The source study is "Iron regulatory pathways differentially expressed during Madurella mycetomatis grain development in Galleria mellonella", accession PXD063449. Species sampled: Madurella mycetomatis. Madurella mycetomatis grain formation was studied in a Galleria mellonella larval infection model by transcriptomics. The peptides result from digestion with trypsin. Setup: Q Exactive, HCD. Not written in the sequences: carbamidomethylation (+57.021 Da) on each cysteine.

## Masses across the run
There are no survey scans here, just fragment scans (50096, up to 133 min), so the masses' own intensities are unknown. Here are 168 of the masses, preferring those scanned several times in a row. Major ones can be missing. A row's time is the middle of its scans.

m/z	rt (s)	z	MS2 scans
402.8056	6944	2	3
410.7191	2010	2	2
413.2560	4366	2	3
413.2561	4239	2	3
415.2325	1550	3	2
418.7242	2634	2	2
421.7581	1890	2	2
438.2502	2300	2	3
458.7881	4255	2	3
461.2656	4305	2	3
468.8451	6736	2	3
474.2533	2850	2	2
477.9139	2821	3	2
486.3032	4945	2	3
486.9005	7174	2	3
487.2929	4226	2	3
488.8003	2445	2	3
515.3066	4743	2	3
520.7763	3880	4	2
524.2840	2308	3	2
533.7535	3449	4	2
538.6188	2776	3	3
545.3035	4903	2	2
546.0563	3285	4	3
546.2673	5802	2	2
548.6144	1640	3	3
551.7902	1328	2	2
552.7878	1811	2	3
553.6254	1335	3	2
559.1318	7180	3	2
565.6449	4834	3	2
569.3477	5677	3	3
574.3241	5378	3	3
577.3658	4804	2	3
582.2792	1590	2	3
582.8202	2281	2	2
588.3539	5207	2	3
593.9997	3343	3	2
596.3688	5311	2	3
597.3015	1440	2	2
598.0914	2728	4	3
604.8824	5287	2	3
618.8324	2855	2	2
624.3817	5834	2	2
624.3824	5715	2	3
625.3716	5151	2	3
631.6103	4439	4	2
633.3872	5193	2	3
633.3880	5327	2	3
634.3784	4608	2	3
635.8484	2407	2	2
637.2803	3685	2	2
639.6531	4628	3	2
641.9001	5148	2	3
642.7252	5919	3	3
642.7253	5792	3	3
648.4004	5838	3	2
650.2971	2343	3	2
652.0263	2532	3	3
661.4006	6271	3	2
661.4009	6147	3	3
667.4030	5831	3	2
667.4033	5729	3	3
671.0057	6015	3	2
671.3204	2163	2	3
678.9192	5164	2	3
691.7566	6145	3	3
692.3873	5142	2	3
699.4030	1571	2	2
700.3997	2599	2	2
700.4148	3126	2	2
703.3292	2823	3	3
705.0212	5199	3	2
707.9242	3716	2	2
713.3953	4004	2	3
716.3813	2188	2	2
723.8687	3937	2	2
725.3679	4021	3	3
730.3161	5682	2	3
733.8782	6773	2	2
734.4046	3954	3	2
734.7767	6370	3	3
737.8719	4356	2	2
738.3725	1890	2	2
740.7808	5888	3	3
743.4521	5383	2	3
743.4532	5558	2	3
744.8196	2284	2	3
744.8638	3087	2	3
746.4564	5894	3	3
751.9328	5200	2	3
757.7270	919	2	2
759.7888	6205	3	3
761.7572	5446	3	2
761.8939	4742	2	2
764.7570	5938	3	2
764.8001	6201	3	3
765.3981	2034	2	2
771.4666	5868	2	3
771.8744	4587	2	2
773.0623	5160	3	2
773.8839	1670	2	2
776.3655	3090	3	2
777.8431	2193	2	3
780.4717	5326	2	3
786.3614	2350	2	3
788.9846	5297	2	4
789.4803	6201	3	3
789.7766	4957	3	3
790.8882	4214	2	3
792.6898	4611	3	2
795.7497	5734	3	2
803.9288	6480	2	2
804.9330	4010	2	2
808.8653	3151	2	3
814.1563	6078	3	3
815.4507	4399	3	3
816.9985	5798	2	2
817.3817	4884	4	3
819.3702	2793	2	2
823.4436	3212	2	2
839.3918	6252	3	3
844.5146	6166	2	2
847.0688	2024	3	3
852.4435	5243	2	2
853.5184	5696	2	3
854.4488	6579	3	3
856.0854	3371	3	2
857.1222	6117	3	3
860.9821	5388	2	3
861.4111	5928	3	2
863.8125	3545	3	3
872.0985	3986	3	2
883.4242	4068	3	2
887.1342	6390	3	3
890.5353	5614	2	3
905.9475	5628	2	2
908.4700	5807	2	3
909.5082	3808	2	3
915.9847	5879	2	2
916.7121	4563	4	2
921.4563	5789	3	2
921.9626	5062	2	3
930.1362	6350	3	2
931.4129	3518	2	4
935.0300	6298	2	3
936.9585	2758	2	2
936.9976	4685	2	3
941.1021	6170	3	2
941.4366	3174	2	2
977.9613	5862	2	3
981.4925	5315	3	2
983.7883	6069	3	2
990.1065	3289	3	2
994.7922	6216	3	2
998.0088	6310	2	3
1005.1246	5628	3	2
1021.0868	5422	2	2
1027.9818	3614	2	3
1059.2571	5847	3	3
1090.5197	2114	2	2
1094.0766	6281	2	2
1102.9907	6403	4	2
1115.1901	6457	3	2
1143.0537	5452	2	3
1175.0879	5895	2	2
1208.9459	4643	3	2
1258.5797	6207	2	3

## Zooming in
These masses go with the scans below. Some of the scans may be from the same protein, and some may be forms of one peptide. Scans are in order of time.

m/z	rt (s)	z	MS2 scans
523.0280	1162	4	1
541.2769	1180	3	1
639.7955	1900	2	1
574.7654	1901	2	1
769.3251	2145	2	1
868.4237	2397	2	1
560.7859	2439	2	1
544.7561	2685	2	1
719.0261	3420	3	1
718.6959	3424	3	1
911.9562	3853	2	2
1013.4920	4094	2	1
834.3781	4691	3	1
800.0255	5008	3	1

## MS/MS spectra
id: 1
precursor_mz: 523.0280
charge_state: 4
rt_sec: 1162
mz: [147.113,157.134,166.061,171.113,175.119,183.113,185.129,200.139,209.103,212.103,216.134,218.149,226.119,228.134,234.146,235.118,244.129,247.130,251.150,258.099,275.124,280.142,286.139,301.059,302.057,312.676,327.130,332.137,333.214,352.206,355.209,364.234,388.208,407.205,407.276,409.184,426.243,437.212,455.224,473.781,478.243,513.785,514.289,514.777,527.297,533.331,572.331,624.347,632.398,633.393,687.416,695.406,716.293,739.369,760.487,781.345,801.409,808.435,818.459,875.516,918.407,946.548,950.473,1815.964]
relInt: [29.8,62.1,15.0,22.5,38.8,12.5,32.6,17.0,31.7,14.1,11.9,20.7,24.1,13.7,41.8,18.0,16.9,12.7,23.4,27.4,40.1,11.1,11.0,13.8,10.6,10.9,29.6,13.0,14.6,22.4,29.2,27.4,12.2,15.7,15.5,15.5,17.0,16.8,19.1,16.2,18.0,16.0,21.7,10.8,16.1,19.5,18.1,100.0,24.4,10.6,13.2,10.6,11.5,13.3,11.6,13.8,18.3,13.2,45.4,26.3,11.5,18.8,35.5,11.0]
Peptide call: LAIIHHPDKNPNDPTAHAK, 0.99
Protein: DnaJ-like protein 1 (MMYC01_202559, A0A175W7P9)
Annotation:
- 147.113: y(1)
- 157.134: a(2)
- 185.129: b(2)
- 200.139: y(2)-H2O
- 218.149: y(2)
- 247.130: y(7) 3+
- 280.142: int AHA
- 312.676: y(6) 2+
- 327.130: int PND
- 355.209: y(3)
- 364.234: int IIH
- 388.208: int IHH
- 407.205: int PTAH
- 426.243: y(4)
- 455.224: int PDKN
- 478.243: int HPDK
- 527.297: y(5)
- 624.347: y(6)
- 739.369: y(7)
- 950.473: y(9)

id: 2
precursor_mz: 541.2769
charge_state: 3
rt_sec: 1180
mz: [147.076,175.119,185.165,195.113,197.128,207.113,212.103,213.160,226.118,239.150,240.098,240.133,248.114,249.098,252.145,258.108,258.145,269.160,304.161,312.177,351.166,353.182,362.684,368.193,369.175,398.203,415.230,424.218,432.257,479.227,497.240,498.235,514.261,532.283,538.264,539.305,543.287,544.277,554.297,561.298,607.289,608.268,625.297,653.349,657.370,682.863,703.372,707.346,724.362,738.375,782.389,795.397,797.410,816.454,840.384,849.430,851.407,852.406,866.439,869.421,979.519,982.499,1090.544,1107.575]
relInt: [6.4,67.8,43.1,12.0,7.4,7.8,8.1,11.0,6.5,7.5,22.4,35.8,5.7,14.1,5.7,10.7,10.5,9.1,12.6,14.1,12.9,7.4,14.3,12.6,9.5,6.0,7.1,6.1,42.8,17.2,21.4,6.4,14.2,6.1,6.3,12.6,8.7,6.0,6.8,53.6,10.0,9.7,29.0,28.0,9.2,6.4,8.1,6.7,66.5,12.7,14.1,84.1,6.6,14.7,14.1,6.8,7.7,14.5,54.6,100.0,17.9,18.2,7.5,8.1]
Peptide call: EQKEQLAAYEKER, 0.99
Protein: DnaJ-like protein 1 (MMYC01_202559, A0A175W7P9)
Annotation:
- 175.119: y(1)
- 240.098: b(2)-H2O
- 240.133: int KE-H2O
- 258.108: b(2)
- 258.145: int KE
- 304.161: y(2)
- 362.684: y(5) 2+
- 368.193: b(3)-H2O
- 369.175: b(3)-NH3
- 398.203: y(6) 2+
- 415.230: y(3)-NH3
- 432.257: y(3)
- 497.240: b(4)-H2O
- 514.261: int QKEQ
- 543.287: y(4)-H2O
- 544.277: y(4)-NH3
- 554.297: y(9) 2+
- 561.298: y(4)
- 625.297: b(5)-H2O
- 682.863: y(11) 2+
- 724.362: y(5)
- 738.375: b(6)-H2O
- 795.397: y(6)
- 866.439: y(7)
- 979.519: y(8)
- 1090.544: y(9)-NH3
- 1107.575: y(9)

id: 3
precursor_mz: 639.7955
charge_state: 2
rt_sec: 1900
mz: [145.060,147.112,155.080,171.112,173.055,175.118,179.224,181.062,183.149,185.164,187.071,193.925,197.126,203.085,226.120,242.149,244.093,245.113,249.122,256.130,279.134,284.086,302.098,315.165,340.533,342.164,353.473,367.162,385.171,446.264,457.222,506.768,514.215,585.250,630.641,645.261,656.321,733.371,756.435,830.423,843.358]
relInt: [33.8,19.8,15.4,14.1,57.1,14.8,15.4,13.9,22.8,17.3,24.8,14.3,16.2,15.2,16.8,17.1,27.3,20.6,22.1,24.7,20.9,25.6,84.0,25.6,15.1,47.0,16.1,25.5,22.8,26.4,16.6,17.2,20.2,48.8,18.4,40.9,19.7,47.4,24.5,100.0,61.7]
Peptide call: DGEFPGTEEAVK, 0.99
Protein: DnaJ-like protein 1 (MMYC01_202559, A0A175W7P9)
Annotation:
- 145.060: a(2)
- 147.112: y(1)
- 173.055: b(2)
- 256.130: int PGT
- 284.086: b(3)-H2O
- 302.098: b(3)
- 385.171: int PGTE
- 446.264: y(4)
- 514.215: int PGTEE
- 585.250: int PGTEEA
- 733.371: y(7)
- 830.423: y(8)

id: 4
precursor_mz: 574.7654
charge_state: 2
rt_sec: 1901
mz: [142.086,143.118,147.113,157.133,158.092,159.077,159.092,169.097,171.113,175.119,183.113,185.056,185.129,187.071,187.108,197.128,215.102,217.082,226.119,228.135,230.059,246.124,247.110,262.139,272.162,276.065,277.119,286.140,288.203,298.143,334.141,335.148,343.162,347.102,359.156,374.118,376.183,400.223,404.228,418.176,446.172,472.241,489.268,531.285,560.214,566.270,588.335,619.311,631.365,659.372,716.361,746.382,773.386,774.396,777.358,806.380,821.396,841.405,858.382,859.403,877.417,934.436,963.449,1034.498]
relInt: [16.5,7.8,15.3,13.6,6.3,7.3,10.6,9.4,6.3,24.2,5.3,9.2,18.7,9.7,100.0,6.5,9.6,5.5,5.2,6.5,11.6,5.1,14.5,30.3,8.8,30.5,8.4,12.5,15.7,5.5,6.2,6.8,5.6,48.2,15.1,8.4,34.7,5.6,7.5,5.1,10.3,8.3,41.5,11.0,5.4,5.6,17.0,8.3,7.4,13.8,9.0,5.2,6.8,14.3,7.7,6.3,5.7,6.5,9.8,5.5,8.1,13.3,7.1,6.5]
Peptide call: DVCDAVLNDK, 0.99
Protein: DnaJ-like protein 1 (MMYC01_202559, A0A175W7P9)
Annotation:
- 147.113: y(1)
- 187.108: a(2)
- 215.102: b(2)
- 262.139: y(2)
- 286.140: int DAV
- 343.162: int LND
- 347.102: int CDA
- 359.156: y(3)-NH3
- 376.183: y(3)
- 446.172: int VCDA
- 472.241: y(4)-NH3
- 489.268: y(4)
- 588.335: y(5)
- 659.372: y(6)
- 774.396: y(7)
- 934.436: y(8)

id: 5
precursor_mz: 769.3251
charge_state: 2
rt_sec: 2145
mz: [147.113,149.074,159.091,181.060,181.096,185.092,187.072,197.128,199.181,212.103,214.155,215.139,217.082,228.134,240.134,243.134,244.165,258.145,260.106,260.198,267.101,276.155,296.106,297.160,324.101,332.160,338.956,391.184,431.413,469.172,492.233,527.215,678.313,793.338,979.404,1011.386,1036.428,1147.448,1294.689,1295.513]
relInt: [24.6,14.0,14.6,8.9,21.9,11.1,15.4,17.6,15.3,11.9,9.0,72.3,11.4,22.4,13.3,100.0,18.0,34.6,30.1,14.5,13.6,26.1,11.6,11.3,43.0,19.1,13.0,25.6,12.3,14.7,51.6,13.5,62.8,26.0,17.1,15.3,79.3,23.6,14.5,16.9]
Peptide call: LEMQGGEDWTDEK, 0.99
Protein: DnaJ-like protein 1 (MMYC01_202559, A0A175W7P9)
Annotation:
- 147.113: y(1)
- 159.091: Imm-W
- 187.072: int GE
- 215.139: a(2)
- 217.082: int TD
- 243.134: b(2)
- 258.145: y(2)-H2O
- 260.106: int MQ
- 276.155: y(2)
- 391.184: y(3)
- 492.233: y(4)
- 678.313: y(5)
- 793.338: y(6)
- 979.404: y(8)
- 1036.428: y(9)
- 1147.448: y(10)-NH3
- 1295.513: y(11)

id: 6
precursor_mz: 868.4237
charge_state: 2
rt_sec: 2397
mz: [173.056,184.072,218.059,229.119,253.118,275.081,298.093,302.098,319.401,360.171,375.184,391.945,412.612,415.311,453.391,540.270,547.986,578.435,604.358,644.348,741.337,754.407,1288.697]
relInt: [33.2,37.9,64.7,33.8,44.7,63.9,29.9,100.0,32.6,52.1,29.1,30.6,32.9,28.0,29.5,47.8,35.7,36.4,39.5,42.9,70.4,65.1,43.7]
Compared with scan 3, this peptide measures about 457.26 Da heavier. Shared peaks include that scan's b(2) and b(3). Moved by the same mass: that scan's y(1) to 604.358 (y(5) here).
Peptide call: DGEFPGTEEAVKESLK, 0.70
Protein: DnaJ-like protein 1 (MMYC01_202559, A0A175W7P9), if the peptide is right
Annotation:
- 173.056: b(2)
- 302.098: b(3)
- 604.358: y(5)
- 644.348: y(12) 2+

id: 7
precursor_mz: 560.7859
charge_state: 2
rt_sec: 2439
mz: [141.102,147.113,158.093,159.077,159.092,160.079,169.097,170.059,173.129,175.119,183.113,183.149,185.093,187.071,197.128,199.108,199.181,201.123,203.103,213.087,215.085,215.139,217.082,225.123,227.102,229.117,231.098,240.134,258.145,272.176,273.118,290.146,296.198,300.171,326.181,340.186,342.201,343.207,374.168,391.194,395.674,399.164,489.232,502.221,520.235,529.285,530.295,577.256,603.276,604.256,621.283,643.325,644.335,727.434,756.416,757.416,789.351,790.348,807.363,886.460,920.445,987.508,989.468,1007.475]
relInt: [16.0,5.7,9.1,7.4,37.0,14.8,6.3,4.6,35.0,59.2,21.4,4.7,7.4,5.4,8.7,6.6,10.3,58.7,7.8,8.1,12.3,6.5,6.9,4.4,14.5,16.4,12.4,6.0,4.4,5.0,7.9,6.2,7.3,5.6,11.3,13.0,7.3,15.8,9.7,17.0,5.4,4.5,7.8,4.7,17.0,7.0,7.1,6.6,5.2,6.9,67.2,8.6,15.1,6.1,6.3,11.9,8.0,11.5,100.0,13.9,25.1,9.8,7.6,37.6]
Peptide call: ISIWTETDR, 0.99
Protein: DnaJ-like protein 1 (MMYC01_202559, A0A175W7P9)
Annotation:
- 158.093: y(1)-NH3
- 159.092: Imm-W
- 173.129: a(2)
- 175.119: y(1)
- 183.113: b(2)-H2O
- 201.123: b(2)
- 203.103: int TE-CO
- 213.087: int TE-H2O
- 217.082: int TD
- 231.098: int TE
- 272.176: int IW-CO
- 273.118: y(2)-NH3
- 290.146: y(2)
- 296.198: b(3)-H2O
- 300.171: int IW
- 374.168: y(3)-NH3
- 391.194: y(3)
- 395.674: y(6)-NH3 2+
- 502.221: y(4)-H2O
- 520.235: y(4)
- 603.276: y(5)-H2O
- 604.256: y(5)-NH3
- 621.283: y(5)
- 789.351: y(6)-H2O
- 807.363: y(6)
- 920.445: y(7)
- 989.468: y(8)-H2O
- 1007.475: y(8)

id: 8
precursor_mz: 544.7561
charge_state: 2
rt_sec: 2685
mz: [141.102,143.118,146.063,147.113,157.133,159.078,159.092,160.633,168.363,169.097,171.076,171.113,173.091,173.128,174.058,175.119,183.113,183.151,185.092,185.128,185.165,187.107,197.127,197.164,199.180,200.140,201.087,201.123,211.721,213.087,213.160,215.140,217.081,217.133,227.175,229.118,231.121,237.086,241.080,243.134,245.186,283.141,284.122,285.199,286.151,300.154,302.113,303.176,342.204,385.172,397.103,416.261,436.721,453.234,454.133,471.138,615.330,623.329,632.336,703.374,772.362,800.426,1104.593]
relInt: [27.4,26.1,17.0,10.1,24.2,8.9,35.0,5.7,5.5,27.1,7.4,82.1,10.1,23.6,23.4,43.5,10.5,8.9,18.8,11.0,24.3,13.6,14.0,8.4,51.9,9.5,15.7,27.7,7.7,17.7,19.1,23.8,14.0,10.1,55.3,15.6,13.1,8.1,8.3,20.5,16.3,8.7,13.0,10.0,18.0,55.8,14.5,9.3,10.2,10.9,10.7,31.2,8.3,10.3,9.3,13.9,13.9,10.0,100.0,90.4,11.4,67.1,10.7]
Peptide call: (+42.01)-MDPASEIQR, 0.99
Protein: Reticulocyte-binding protein 2 a (MMYC01_200923, A0A175WEX3)
Annotation:
- 146.063: a(1)
- 174.058: b(1)
- 175.119: y(1)
- 284.122: int DPA
- 286.151: y(2)-NH3
- 303.176: y(2)
- 385.172: int PASE
- 416.261: y(3)
- 632.336: y(5)
- 703.374: y(6)
- 800.426: y(7)

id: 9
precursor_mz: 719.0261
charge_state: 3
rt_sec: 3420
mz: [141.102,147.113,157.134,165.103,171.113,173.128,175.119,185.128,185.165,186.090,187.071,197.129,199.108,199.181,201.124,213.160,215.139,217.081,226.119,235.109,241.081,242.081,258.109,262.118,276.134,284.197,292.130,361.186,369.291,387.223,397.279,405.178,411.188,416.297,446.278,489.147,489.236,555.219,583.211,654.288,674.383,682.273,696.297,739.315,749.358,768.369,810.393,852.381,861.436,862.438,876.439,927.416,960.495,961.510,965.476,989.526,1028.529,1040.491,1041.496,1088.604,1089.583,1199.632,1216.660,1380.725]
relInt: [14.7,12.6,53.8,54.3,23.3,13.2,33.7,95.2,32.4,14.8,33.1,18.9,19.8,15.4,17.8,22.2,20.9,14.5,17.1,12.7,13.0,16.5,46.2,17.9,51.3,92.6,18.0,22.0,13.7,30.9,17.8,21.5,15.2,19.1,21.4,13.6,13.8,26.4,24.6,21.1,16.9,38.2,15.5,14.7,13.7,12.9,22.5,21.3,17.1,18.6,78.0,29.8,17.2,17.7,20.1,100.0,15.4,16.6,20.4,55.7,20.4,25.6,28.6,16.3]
Peptide call: FQEIGEAYQVLSDEELRK with an M+1 precursor, 0.98
Protein: DnaJ-like protein 1 (MMYC01_202559, A0A175W7P9)
Annotation:
- 147.113: y(1)
- 258.109: int GEA
- 276.134: b(2)
- 405.178: b(3)
- 416.297: y(3)
- 674.383: y(5)
- 810.393: y(14)-NH3 2+
- 876.439: y(7)
- 989.526: y(8)
- 1088.604: y(9)
- 1199.632: y(10)-NH3
- 1216.660: y(10)

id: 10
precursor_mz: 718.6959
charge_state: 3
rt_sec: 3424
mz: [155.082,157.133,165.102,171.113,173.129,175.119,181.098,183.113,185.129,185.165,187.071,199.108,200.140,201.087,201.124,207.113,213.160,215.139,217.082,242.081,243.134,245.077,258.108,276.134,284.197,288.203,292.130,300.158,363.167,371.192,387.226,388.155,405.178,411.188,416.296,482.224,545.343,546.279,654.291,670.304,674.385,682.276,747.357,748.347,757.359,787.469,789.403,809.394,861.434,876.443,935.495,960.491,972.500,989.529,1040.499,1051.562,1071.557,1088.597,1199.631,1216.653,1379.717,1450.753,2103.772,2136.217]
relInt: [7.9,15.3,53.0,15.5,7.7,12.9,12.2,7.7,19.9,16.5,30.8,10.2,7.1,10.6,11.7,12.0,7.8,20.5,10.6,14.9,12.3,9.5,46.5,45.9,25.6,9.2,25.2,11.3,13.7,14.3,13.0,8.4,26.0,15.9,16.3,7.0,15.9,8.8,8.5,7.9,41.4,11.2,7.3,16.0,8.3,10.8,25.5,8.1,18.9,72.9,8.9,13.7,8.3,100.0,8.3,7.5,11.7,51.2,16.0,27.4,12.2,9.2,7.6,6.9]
Peptide call: FQEIGEAYQVLSDEELRK, 0.99
Protein: DnaJ-like protein 1 (MMYC01_202559, A0A175W7P9)
Annotation:
- 171.113: int IG
- 173.129: int LS-CO
- 183.113: int LS-H2O
- 185.165: int VL-CO
- 187.071: int GE
- 200.140: y(3)-NH3 2+
- 201.087: int EA
- 201.124: int LS
- 213.160: int VL
- 215.139: int EI-CO
- 217.082: int DE-CO
- 243.134: int EI
- 245.077: int DE
- 258.108: int QE
- 276.134: b(2)
- 292.130: int YQ
- 300.158: int EIG
- 363.167: int AYQ
- 371.192: int QEI
- 388.155: b(3)-NH3
- 405.178: b(3)
- 416.296: y(3)
- 545.343: y(4)
- 674.385: y(5)
- 757.359: b(7)-H2O
- 789.403: y(6)
- 876.443: y(7)
- 972.500: y(8)-NH3
- 989.529: y(8)
- 1088.597: y(9)
- 1199.631: y(10)-NH3
- 1216.653: y(10)
- 1379.717: y(11)
- 1450.753: y(12)

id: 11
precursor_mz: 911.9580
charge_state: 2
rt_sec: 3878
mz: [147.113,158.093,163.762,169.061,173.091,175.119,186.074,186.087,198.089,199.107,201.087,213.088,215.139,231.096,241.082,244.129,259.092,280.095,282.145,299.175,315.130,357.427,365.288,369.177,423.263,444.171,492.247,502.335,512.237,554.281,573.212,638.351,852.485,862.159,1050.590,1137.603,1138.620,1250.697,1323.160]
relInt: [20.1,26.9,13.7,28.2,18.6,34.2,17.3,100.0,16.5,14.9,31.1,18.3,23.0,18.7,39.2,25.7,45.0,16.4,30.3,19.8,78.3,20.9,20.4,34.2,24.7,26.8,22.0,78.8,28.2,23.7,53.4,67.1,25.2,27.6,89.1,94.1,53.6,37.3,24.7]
Peptide call: NAEEEISPTTLSQYLK, 0.99
Protein: Reticulocyte-binding protein 2 a (MMYC01_200923, A0A175WEX3)
Annotation:
- 147.113: y(1)
- 158.093: a(2)
- 169.061: b(2)-NH3
- 173.091: int AE-CO
- 186.087: b(2)
- 199.107: int PT
- 201.087: int AE
- 215.139: int TL
- 231.096: int EE-CO
- 241.082: int EE-H2O
- 259.092: int EE
- 315.130: b(3)
- 423.263: y(3)
- 444.171: b(4)
- 492.247: int LSQY
- 573.212: b(5)
- 638.351: y(5)
- 852.485: y(7)
- 1050.590: y(9)
- 1137.603: y(10)
- 1250.697: y(11)

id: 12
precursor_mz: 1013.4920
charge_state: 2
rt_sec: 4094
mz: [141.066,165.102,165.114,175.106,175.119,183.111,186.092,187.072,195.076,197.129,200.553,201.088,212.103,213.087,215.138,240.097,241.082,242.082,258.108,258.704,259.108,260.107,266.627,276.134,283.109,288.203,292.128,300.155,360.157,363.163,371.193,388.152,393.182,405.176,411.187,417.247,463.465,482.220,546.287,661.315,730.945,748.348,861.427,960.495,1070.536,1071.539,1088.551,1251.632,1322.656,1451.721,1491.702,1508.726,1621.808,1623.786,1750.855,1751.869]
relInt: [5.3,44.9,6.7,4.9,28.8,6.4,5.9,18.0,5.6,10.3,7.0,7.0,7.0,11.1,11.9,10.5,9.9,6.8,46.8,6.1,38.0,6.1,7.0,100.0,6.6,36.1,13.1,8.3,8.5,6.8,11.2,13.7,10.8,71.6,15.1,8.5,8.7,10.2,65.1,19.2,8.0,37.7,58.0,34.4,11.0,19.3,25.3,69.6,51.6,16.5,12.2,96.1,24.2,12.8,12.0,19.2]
Against scan 10, the neutral mass is about 128.10 Da lighter. Recurring here: that scan's b(2) and b(3). Shifted by that mass: scan 10's y(3) to 288.203 (y(2) here), y(4) to 417.247 (y(3) here), y(5) to 546.287 (y(4) here), y(6) to 661.315 (y(5) here), y(7) to 748.348 (y(6) here).
Peptide call: FQEIGEAYQVLSDEELR, 0.99
Protein: DnaJ-like protein 1 (MMYC01_202559, A0A175W7P9)
Annotation:
- 175.119: y(1)
- 187.072: int GE
- 201.088: int EA
- 240.097: int QE-H2O
- 258.108: int QE
- 259.108: b(2)-NH3
- 276.134: b(2)
- 288.203: y(2)
- 292.128: int YQ
- 300.155: int EIG
- 371.193: int QEI
- 388.152: b(3)-NH3
- 405.176: b(3)
- 417.247: y(3)
- 546.287: y(4)
- 661.315: y(5)
- 748.348: y(6)
- 861.427: y(7)
- 960.495: y(8)
- 1070.536: y(9)-H2O
- 1071.539: y(9)-NH3
- 1088.551: y(9)
- 1251.632: y(10)
- 1322.656: y(11)
- 1491.702: y(13)-NH3
- 1508.726: y(13)
- 1621.808: y(14)
- 1750.855: y(15)
- 1751.869: y(15) 13C

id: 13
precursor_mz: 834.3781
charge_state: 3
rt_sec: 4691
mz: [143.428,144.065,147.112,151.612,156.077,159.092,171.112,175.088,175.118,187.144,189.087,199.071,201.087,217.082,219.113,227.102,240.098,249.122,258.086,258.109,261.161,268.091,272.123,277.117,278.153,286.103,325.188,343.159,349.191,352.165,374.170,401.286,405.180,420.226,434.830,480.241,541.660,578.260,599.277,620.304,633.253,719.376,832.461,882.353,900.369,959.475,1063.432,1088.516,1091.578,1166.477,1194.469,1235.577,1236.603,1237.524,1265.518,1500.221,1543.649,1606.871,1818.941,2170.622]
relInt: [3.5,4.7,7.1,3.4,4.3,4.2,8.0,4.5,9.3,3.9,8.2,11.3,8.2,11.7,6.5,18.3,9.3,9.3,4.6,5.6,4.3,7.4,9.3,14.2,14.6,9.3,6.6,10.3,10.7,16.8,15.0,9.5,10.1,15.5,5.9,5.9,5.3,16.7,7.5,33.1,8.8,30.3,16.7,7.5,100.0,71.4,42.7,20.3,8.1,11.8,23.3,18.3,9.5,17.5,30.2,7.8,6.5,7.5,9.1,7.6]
Peptide call: RSPEEEGDYMAFEQLVAEAAMK, 0.99
Protein: DnaJ-like protein 1 (MMYC01_202559, A0A175W7P9)
Annotation:
- 147.112: y(1)
- 171.112: int VA
- 201.087: int AE
- 219.113: int AF
- 227.102: int PE
- 240.098: int EQ-H2O
- 249.122: int FE-CO
- 258.109: int EQ
- 272.123: int AEA
- 277.117: int FE
- 278.153: y(2)
- 343.159: int AEAA
- 349.191: y(3)
- 420.226: y(4)
- 599.277: b(5)
- 620.304: y(6)
- 633.253: b(11) 2+
- 719.376: y(7)
- 832.461: y(8)
- 882.353: b(8)-H2O
- 900.369: b(8)
- 1063.432: b(9)
- 1166.477: a(10)
- 1194.469: b(10)
- 1265.518: b(11)

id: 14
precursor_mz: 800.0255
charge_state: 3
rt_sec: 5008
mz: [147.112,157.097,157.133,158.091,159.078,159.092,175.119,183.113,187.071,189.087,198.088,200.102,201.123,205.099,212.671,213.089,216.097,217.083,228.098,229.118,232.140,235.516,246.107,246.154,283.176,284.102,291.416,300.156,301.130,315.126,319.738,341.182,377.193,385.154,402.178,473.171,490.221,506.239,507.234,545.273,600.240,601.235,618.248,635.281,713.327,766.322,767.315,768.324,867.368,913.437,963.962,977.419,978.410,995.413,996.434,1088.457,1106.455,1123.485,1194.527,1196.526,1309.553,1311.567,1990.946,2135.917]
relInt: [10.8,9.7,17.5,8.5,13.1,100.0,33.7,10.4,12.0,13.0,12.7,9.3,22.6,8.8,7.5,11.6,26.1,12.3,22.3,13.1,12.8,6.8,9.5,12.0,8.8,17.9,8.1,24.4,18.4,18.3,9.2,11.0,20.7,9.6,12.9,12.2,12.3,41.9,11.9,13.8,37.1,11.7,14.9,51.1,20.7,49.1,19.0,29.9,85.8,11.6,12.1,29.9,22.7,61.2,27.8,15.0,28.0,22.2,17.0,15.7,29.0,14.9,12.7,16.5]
Peptide call: DTWNTISSAIDAQQTMEEMAR, 0.99
Protein: DnaJ-like protein 1 (MMYC01_202559, A0A175W7P9)
Annotation:
- 158.091: y(1)-NH3
- 159.078: int SA
- 159.092: Imm-W
- 175.119: y(1)
- 183.113: int IS-H2O
- 187.071: int DA
- 189.087: a(2)
- 198.088: int NT-H2O
- 200.102: int AQ
- 201.123: int IS
- 216.097: int NT
- 217.083: b(2)
- 228.098: int SSA-H2O
- 229.118: int ID
- 246.107: int SSA
- 246.154: y(2)
- 300.156: int AID
- 301.130: int WN
- 315.126: int DAQ
- 377.193: y(3)
- 385.154: b(3)-H2O
- 402.178: int TWN
- 506.239: y(4)
- 600.240: b(5)-H2O
- 601.235: b(5)-NH3
- 618.248: b(5)
- 635.281: y(5)
- 713.327: b(6)-H2O
- 766.322: y(6)
- 867.368: y(7)
- 977.419: y(8)-H2O
- 978.410: y(8)-NH3
- 995.413: y(8)
- 1106.455: y(9)-NH3
- 1123.485: y(9)
- 1194.527: y(10)
- 1309.553: y(11)
- 2135.917: b(19)-NH3

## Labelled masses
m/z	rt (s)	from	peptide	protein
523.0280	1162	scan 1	LAIIHHPDKNPNDPTAHAK	DnaJ-like protein 1 (A0A175W7P9)
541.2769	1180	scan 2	EQKEQLAAYEKER	DnaJ-like protein 1 (A0A175W7P9)
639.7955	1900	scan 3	DGEFPGTEEAVK	DnaJ-like protein 1 (A0A175W7P9)
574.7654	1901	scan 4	DVCDAVLNDK	DnaJ-like protein 1 (A0A175W7P9)
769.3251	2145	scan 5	LEMQGGEDWTDEK	DnaJ-like protein 1 (A0A175W7P9)
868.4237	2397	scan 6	DGEFPGTEEAVKESLK (uncertain)	DnaJ-like protein 1 (A0A175W7P9), if the peptide is right
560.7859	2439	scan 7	ISIWTETDR	DnaJ-like protein 1 (A0A175W7P9)
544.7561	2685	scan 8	(+42.01)-MDPASEIQR	Reticulocyte-binding protein 2 a (A0A175WEX3)
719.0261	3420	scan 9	FQEIGEAYQVLSDEELRK with an M+1 precursor	DnaJ-like protein 1 (A0A175W7P9)
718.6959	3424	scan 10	FQEIGEAYQVLSDEELRK	DnaJ-like protein 1 (A0A175W7P9)
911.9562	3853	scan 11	NAEEEISPTTLSQYLK	Reticulocyte-binding protein 2 a (A0A175WEX3)
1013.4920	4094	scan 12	FQEIGEAYQVLSDEELR	DnaJ-like protein 1 (A0A175W7P9)
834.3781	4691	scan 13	RSPEEEGDYMAFEQLVAEAAMK	DnaJ-like protein 1 (A0A175W7P9)
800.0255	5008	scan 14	DTWNTISSAIDAQQTMEEMAR	DnaJ-like protein 1 (A0A175W7P9)

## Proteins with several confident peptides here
- Scans 1, 2, 3, 4, 5, 7, 9, 10, 12, 13 and 14: 10 peptides of DnaJ-like protein 1 (MMYC01_202559, A0A175W7P9). These scans cover residues 29-65, 142-153, 275-287, 306-314, 382-415, 445-454 and 480-501 of its 545 residues. Scan 6 may belong here too.
- Scans 8 and 11: 2 peptides of Reticulocyte-binding protein 2 a (MMYC01_200923, A0A175WEX3). These scans cover residues 1-9 and 100-115 of its 737 residues.